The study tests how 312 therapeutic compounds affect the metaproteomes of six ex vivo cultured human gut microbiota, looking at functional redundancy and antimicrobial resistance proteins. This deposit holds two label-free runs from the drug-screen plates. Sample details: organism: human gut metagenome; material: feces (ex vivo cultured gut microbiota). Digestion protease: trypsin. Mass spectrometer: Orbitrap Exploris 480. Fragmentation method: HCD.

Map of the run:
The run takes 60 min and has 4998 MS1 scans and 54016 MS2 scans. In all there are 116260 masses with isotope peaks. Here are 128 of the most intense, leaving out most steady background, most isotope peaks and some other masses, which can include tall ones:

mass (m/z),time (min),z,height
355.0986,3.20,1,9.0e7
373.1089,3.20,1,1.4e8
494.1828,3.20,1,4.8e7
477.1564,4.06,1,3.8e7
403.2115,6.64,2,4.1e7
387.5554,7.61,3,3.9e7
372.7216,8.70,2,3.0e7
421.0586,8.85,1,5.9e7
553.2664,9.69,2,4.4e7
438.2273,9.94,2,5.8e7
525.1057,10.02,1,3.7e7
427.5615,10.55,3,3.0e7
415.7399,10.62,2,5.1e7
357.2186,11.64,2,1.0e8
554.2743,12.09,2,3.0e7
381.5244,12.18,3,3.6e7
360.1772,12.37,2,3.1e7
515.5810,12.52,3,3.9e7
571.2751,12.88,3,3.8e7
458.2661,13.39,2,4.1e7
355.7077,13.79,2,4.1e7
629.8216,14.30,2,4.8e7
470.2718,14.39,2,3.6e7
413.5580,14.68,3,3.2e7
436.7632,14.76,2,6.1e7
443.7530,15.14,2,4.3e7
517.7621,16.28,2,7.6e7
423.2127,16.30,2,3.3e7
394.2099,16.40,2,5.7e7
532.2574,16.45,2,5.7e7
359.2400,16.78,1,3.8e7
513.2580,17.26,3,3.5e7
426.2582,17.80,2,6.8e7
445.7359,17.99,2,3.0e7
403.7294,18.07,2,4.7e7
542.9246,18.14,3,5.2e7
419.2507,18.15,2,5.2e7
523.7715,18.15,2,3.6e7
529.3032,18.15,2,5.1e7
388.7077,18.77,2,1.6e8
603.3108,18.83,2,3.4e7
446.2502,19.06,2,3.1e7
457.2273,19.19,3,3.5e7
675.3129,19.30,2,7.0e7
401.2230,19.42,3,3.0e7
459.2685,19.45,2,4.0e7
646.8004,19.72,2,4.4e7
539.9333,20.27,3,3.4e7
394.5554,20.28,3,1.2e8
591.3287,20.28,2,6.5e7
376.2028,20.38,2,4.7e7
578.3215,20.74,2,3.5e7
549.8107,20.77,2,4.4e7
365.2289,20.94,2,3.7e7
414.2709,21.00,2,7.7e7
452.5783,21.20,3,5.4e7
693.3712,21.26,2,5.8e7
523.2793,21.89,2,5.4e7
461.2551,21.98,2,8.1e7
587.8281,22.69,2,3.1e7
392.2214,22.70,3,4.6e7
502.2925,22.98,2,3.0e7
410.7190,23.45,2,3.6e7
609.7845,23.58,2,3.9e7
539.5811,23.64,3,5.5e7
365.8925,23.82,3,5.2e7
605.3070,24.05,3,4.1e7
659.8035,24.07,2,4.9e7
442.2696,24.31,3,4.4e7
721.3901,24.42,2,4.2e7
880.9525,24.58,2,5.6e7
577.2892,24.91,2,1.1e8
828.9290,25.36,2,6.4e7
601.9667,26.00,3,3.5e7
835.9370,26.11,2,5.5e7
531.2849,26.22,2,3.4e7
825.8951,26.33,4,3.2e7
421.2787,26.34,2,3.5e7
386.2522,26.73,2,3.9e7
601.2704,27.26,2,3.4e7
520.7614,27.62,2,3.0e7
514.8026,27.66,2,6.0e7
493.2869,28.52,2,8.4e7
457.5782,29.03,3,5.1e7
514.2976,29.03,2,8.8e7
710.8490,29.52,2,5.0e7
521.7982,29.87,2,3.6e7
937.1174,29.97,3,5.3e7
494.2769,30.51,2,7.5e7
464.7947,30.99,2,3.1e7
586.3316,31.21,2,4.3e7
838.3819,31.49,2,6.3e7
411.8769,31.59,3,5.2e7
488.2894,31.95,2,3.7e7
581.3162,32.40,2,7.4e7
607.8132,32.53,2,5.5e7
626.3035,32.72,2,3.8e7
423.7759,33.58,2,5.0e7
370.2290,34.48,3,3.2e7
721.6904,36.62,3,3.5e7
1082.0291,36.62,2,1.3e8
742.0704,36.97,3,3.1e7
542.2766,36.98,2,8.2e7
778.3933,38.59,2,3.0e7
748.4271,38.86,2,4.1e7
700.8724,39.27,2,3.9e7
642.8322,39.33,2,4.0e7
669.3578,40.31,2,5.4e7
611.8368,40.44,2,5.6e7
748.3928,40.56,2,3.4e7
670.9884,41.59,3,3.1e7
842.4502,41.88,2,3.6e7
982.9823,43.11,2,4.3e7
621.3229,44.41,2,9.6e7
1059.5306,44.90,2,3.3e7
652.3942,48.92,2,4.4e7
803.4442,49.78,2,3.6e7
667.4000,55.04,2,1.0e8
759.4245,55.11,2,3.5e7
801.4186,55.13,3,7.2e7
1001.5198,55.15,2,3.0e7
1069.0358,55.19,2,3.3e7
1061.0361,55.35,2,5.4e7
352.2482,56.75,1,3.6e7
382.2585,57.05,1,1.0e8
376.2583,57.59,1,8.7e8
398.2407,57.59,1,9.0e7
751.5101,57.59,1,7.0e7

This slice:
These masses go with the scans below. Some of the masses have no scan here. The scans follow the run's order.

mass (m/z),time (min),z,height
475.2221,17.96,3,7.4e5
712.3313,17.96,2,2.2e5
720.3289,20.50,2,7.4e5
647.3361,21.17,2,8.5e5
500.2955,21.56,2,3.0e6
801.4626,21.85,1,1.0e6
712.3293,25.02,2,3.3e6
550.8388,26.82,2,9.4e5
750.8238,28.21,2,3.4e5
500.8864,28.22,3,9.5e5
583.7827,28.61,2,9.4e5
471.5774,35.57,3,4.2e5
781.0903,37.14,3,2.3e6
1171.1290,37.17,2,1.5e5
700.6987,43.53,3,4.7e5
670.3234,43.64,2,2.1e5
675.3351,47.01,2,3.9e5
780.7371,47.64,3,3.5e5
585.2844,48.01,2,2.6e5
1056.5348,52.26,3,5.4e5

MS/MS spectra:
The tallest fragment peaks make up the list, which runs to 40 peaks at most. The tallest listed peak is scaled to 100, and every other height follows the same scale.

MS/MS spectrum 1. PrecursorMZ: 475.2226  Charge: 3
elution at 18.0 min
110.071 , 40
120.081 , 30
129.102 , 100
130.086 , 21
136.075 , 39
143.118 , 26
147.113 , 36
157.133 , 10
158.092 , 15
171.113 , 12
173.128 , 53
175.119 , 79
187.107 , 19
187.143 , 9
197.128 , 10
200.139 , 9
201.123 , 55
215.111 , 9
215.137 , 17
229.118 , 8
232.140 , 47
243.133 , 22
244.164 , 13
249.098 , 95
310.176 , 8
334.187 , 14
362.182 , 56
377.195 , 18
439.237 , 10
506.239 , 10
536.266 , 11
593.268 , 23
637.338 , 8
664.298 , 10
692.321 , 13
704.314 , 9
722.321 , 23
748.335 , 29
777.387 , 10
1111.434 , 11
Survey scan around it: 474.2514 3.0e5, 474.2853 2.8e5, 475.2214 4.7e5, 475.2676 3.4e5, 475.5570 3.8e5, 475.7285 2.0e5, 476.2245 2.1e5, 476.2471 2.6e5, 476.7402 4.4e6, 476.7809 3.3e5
Rank 1: IAKEEMESEMAR
Probability: 0.99
Fragment matches:
mz,ion
175.119,y1
377.195,y3
506.239,y4
593.268,y5
722.321,y6
1111.434,y9
158.092,y1-17
157.133,a2

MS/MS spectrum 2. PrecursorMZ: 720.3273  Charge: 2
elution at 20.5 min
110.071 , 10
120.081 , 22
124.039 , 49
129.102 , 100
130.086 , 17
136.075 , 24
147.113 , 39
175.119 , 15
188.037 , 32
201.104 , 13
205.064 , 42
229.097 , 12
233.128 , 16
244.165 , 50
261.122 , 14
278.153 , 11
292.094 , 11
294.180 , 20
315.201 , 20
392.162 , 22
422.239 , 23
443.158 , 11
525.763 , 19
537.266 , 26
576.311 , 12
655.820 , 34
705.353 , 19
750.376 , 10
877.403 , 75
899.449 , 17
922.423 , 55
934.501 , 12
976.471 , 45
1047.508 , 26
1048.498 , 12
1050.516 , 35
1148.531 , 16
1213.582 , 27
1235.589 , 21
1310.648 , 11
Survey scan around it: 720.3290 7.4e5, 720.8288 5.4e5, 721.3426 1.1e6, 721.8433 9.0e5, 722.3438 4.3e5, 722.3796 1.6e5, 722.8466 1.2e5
Rank 1: GM[Oxidation]STAVGDEGGFAPK
Probability: 0.99
Fragment matches:
mz,ion
147.113,y1
244.165,y2
315.201,y3
576.311,y6
705.353,y7
877.403,y9
976.471,y10
1047.508,y11
1235.589,y13
205.064,b2
292.094,b3
129.102,y1-18
130.086,y1-17
120.081,imm(F)

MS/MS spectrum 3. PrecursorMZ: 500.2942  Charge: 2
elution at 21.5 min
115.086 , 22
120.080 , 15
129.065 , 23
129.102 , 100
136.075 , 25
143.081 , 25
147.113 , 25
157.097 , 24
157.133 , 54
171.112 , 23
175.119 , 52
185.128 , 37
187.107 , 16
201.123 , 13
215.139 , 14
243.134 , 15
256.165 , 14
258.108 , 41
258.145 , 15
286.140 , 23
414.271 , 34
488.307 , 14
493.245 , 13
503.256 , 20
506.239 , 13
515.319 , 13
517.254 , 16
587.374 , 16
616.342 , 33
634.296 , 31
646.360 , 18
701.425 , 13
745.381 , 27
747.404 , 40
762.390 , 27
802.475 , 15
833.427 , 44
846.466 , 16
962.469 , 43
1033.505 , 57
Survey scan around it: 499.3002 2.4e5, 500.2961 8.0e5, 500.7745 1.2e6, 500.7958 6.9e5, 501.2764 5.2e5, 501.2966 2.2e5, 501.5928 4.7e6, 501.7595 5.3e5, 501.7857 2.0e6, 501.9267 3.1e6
Rank 1: AGANVVVLEK
Probability: 0.90
Fragment matches:
mz,ion
147.113,y1
488.307,y4
587.374,y5
129.065,b2
129.102,y1-18
258.145,y2-18

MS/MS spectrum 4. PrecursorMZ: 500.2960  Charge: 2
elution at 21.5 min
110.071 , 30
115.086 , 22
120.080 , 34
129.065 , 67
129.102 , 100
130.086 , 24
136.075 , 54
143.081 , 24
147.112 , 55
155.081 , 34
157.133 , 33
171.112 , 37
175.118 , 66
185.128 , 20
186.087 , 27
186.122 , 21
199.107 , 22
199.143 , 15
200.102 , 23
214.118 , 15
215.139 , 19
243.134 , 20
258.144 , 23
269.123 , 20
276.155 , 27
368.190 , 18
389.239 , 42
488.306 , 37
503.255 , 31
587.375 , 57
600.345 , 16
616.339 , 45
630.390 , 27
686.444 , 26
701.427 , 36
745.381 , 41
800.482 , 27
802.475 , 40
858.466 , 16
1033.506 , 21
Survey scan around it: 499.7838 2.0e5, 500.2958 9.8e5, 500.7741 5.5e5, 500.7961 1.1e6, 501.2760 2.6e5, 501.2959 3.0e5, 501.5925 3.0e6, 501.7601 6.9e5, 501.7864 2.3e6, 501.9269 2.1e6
The same precursor as scan 3 and at about the same time. Shared peaks include scan 3's b2, y1, y4 and y5.
Rank 1: AGANVVVLEK
Probability: 0.99
Fragment matches:
mz,ion
147.112,y1
276.155,y2
389.239,y3
488.306,y4
587.375,y5
686.444,y6
800.482,y7
129.065,b2
200.102,b3
129.102,y1-18
130.086,y1-17
258.144,y2-18

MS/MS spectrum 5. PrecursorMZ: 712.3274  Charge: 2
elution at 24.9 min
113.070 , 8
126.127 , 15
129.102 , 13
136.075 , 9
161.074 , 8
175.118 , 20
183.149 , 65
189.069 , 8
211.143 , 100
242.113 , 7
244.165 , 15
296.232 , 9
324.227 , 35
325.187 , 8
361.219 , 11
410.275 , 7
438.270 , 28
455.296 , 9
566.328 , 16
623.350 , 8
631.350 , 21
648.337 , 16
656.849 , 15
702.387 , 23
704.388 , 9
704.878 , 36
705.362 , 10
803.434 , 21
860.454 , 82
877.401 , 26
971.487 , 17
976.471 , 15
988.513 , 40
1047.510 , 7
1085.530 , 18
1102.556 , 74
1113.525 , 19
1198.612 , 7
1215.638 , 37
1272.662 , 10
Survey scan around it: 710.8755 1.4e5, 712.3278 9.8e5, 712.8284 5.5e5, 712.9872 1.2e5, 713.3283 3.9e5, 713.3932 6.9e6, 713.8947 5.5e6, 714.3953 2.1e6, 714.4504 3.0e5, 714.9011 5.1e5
Against scan 2, the neutral mass is about 16.00 Da lighter. Shared peaks include that scan's y2, y9, y10 and y11. Moved by the same mass: that scan's b2 to 189.069.
Rank 1: GMSTAVGDEGGFAPK
Probability: 0.90
Fragment matches:
mz,ion
244.165,y2
877.401,y9
976.471,y10
1047.510,y11
189.069,b2
129.102,y1-18
161.074,a2

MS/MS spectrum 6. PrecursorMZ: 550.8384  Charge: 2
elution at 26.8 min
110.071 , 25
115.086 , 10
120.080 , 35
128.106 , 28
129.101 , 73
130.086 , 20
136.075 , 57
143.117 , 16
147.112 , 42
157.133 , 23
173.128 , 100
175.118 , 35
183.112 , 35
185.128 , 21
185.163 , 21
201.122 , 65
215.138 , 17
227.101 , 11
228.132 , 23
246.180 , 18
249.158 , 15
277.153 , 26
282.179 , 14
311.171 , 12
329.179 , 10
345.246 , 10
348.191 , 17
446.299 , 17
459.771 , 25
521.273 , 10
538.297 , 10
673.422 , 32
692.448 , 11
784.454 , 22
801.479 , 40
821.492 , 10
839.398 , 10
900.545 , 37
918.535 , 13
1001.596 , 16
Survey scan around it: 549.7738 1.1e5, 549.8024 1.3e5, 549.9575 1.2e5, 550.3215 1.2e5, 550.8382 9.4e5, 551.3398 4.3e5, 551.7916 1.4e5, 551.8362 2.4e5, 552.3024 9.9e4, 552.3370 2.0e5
Rank 1: VTVQNLTVVK
Probability: 0.99
Fragment matches:
mz,ion
147.112,y1
246.180,y2
345.246,y3
446.299,y4
673.422,y6
801.479,y7
900.545,y8
1001.596,y9
201.122,b2
129.101,y1-18
130.086,y1-17
784.454,y7-17
183.112,b2-18
282.179,b3-18
173.128,a2
215.138,int LT
228.132,int VQ
311.171,int TVQ-18
329.179,int TVQ

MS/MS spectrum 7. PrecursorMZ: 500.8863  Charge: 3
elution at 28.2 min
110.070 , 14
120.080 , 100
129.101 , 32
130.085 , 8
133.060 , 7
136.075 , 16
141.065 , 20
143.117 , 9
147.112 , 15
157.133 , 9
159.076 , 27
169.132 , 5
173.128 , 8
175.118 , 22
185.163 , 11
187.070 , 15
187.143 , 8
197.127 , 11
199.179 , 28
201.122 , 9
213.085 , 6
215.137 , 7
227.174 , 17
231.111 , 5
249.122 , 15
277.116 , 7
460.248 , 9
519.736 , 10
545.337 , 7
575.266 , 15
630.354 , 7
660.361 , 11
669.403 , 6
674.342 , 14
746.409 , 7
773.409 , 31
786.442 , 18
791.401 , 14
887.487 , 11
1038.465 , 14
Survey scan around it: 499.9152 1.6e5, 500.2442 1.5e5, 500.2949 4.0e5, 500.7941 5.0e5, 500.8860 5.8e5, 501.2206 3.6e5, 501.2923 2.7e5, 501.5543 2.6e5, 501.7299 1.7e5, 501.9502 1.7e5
Rank 1: GEFESC[Carbamidomethyl]MDELRK
Probability: 0.99
Fragment matches:
mz,ion
147.112,y1
545.337,y4
660.361,y5
791.401,y6
1038.465,y8
519.736,y8^2
187.070,b2
129.101,y1-18
130.085,y1-17
159.076,a2
249.122,int EF-28
277.116,int EF
120.080,imm(F)

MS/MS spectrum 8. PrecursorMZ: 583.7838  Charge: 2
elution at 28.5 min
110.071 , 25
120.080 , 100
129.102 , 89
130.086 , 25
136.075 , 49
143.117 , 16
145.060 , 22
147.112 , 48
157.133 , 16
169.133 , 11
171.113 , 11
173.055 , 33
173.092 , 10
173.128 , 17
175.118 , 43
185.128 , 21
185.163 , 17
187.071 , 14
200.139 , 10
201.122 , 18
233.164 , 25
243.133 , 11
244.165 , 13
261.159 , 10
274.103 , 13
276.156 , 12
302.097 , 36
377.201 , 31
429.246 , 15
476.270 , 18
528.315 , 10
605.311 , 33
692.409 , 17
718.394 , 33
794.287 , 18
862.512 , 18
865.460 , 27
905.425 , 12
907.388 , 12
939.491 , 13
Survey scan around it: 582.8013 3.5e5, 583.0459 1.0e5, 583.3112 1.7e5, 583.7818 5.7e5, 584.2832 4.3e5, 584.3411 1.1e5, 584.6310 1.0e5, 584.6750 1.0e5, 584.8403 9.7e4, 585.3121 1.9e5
Rank 1: N[Deamidated]GEFIEVTEK
Probability: 0.98
Fragment matches:
mz,ion
147.112,y1
276.156,y2
377.201,y3
476.270,y4
605.311,y5
718.394,y6
865.460,y7
173.055,b2
302.097,b3
129.102,y1-18
130.086,y1-17
145.060,a2
274.103,a3
173.128,int VT-28
187.071,int GE
201.122,int VT
233.164,int FI-28
243.133,int IE
261.159,int FI
120.080,imm(F)

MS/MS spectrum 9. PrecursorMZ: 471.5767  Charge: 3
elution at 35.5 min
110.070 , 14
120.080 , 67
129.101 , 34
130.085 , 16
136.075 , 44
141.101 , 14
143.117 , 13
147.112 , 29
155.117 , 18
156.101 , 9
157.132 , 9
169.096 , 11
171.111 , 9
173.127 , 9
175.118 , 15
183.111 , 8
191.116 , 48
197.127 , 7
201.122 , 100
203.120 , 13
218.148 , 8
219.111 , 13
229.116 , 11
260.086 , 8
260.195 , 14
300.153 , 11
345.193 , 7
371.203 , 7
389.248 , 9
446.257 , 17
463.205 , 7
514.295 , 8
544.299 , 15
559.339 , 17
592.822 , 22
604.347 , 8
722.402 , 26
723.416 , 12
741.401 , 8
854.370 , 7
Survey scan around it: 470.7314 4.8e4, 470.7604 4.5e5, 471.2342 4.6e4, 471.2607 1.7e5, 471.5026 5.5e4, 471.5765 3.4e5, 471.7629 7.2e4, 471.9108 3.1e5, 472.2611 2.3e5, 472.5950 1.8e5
Rank 1: DIDGSLAHAAMLAK
Probability: 0.90
Fragment matches:
mz,ion
147.112,y1
218.148,y2
604.347,y6
741.401,y7
371.203,y7^2
229.116,b2
129.101,y1-18
130.085,y1-17
201.122,a2
260.086,int DGS
110.070,imm(H)

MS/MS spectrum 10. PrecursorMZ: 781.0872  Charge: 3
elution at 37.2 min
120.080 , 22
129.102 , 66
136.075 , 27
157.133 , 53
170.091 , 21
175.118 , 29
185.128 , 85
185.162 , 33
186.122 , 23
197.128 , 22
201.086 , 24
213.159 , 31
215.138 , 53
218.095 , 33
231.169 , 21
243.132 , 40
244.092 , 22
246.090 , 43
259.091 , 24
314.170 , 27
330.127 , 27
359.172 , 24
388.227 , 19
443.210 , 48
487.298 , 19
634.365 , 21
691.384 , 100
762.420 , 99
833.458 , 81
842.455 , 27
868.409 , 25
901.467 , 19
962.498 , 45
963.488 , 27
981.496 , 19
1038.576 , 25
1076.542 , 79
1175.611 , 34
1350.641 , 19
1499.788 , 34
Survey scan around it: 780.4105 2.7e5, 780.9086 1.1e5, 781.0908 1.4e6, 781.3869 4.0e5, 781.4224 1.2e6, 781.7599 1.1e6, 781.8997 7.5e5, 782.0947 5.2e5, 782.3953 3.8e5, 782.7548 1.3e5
Rank 1: IAEEIGKTPVQVNEAAGFVVNR
Probability: 0.99
Fragment matches:
mz,ion
175.118,y1
388.227,y3
487.298,y4
634.365,y5
691.384,y6
762.420,y7
833.458,y8
962.498,y9
1076.542,y10
1175.611,y11
1499.788,y14
185.128,b2
314.170,b3
443.210,b4
842.455,b8
1038.576,b10
157.133,a2
186.122,int GK
197.128,int PV
201.086,int AE
215.138,int EI-28
243.132,int EI
244.092,int NE
259.091,int EE
330.127,int AEE
120.080,imm(F)

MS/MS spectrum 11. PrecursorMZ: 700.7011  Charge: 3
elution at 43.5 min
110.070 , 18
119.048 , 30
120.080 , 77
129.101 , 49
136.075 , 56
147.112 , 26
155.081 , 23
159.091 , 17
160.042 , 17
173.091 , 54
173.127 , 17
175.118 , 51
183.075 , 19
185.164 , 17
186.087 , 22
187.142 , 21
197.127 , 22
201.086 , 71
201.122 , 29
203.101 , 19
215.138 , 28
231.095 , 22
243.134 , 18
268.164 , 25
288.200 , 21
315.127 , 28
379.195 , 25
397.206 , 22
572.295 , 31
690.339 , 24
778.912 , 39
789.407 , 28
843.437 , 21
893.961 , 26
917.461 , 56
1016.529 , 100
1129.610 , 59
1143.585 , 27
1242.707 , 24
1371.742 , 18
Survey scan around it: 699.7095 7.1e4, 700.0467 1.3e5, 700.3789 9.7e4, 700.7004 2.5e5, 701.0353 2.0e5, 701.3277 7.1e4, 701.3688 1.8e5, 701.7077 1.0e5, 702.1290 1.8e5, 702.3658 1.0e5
Rank 1: EAITEGQELIVQVEKEER
Probability: 0.99
Fragment matches:
mz,ion
175.118,y1
690.339,y5
789.407,y6
917.461,y7
1016.529,y8
1129.610,y9
1242.707,y10
1371.742,y11
778.912,y13^2
843.437,y14^2
893.961,y15^2
201.086,b2
183.075,b2-18
397.206,b4-18
173.091,a2
186.087,int GQ
187.142,int IT-28
197.127,int IT-18
203.101,int TE-28
215.138,int IT
231.095,int TE
243.134,int EL
315.127,int EGQ

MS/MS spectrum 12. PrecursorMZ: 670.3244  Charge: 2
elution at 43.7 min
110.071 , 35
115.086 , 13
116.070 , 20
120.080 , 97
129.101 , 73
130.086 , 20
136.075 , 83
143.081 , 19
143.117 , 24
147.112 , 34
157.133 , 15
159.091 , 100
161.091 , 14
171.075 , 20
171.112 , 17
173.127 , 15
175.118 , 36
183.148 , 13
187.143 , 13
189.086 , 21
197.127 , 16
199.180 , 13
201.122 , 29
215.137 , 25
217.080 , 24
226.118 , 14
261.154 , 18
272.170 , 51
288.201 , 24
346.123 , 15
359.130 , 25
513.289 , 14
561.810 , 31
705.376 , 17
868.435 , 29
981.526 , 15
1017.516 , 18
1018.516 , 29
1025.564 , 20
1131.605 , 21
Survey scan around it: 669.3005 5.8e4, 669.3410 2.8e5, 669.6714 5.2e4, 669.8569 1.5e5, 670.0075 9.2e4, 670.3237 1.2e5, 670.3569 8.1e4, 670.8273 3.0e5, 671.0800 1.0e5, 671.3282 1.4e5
Rank 1: DGWLYTTLEGGK
Probability: 0.90
Fragment matches:
mz,ion
147.112,y1
261.154,y3
705.376,y7
868.435,y8
981.526,y9
359.130,b3
129.101,y1-18
130.086,y1-17
136.075,imm(Y)
159.091,imm(W)

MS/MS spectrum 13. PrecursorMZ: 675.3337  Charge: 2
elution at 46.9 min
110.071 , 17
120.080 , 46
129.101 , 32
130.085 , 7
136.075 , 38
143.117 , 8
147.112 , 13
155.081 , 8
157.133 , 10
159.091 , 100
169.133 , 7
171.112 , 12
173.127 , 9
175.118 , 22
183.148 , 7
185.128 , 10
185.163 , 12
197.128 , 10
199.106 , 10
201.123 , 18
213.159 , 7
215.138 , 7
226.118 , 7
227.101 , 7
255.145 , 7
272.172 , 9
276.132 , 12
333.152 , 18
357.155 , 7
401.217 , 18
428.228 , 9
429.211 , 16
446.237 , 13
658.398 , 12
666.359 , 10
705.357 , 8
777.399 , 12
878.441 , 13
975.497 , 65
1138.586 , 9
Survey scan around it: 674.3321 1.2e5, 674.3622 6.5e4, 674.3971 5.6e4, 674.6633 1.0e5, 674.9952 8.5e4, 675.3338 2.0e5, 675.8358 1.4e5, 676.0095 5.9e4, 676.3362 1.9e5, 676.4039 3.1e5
Rank 1: STWPTTWFAPR
Probability: 0.99
Fragment matches:
mz,ion
175.118,y1
272.172,y2
777.399,y6
878.441,y7
975.497,y8
255.145,y2-17
357.155,b3-18
171.112,int PT-28
199.106,int PT
120.080,imm(F)
159.091,imm(W)

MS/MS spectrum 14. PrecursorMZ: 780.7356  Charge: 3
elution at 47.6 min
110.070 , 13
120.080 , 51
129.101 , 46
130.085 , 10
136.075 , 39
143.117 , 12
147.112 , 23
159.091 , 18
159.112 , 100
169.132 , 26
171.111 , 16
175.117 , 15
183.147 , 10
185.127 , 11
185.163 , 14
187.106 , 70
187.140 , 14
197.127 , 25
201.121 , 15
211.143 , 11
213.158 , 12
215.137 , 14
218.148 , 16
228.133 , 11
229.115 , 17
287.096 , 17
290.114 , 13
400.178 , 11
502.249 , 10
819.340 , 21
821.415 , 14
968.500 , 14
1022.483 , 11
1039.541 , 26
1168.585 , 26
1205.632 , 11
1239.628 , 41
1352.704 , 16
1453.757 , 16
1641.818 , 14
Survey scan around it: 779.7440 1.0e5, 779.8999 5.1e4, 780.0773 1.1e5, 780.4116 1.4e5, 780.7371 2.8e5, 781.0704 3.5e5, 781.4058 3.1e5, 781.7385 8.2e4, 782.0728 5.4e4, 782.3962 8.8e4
Rank 1: SVIDNGIGMTLAEANDHLGTIAK
Probability: 0.90
Fragment matches:
mz,ion
147.112,y1
218.148,y2
968.500,y9
1039.541,y10
1168.585,y11
1239.628,y12
1352.704,y13
1453.757,y14
1641.818,y16
821.415,y16^2
187.106,b2
129.101,y1-18
130.085,y1-17
201.121,y2-17
159.112,a2
143.117,int GI-28
171.111,int GI
185.127,int LA
185.163,int VI-28
197.127,int TL-18
213.158,int VI
215.137,int TL
228.133,int GIG
229.115,int ID
287.096,int DNG
290.114,int GMT
400.178,int IDNG
110.070,imm(H)

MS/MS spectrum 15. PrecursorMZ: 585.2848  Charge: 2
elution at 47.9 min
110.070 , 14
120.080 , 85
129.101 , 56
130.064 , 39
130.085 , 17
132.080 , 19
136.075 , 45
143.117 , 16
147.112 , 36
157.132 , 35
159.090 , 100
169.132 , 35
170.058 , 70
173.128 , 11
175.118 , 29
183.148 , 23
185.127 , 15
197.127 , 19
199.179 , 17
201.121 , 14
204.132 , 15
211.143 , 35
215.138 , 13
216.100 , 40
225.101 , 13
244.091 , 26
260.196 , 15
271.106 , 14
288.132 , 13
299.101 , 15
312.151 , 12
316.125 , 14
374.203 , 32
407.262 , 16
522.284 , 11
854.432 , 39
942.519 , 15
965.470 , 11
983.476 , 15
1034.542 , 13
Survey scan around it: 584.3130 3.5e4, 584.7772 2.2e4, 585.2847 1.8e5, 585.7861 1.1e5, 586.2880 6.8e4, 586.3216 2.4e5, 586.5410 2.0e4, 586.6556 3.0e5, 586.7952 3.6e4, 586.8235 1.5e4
Rank 1: WEGFQDFLK
Probability: 0.99
Fragment matches:
mz,ion
147.112,y1
260.196,y2
407.262,y3
522.284,y4
854.432,y7
983.476,y8
316.125,b2
129.101,y1-18
130.085,y1-17
965.470,y8-18
288.132,a2
120.080,imm(F)
159.090,imm(W)

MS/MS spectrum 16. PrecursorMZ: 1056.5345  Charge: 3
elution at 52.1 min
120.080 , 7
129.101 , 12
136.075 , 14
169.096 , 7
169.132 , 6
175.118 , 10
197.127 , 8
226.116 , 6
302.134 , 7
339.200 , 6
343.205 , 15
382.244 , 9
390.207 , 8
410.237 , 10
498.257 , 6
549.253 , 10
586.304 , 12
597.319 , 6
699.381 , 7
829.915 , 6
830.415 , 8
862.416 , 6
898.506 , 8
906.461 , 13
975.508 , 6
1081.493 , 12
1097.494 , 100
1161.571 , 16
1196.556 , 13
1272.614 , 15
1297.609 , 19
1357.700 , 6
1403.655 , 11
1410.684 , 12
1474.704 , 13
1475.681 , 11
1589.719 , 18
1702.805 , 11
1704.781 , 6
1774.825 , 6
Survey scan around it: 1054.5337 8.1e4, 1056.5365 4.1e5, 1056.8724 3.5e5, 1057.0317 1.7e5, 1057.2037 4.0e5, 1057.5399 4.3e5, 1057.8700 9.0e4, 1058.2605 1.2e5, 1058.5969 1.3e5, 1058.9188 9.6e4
Rank 1: LKADAEAYLGEPVTEAVITVPAYFNDSQR
Probability: 0.90
Fragment matches:
mz,ion
175.118,y1
390.207,y3
1097.494,y9
549.253,y9^2
1196.556,y10
1297.609,y11
1410.684,y12
862.416,b8
975.508,b9
1161.571,b11
1357.700,b13
829.915,b16^2
410.237,b4-18
169.096,int PA
169.132,int PV-28
197.127,int PV
302.134,int TEA
597.319,int PVTEAV
120.080,imm(F)
136.075,imm(Y)
830.415,b16^2 isotope
Another precursor seems to contribute: LGPAALDAMSEDELIGWPAR (2+, m/z 1056.53): b4 339.200, y3 343.205, y5 586.304, y11 1272.614, y12 1403.655, y14 1589.719, y15 1702.805

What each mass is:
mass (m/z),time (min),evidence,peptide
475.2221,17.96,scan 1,IAKEEMESEMAR
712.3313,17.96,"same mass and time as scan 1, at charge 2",IAKEEMESEMAR
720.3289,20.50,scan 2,GM[Oxidation]STAVGDEGGFAPK
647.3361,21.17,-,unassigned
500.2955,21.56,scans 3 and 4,AGANVVVLEK
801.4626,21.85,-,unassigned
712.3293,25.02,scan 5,GMSTAVGDEGGFAPK
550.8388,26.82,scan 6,VTVQNLTVVK
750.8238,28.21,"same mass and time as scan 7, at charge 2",GEFESC[Carbamidomethyl]MDELRK
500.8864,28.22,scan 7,GEFESC[Carbamidomethyl]MDELRK
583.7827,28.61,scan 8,N[Deamidated]GEFIEVTEK
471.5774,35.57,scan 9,DIDGSLAHAAMLAK
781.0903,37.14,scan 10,IAEEIGKTPVQVNEAAGFVVNR
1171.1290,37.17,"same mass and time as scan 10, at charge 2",IAEEIGKTPVQVNEAAGFVVNR
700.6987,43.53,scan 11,EAITEGQELIVQVEKEER
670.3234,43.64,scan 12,DGWLYTTLEGGK
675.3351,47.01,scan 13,STWPTTWFAPR
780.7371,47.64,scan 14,SVIDNGIGMTLAEANDHLGTIAK
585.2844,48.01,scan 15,WEGFQDFLK
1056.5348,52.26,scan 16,LKADAEAYLGEPVTEAVITVPAYFNDSQR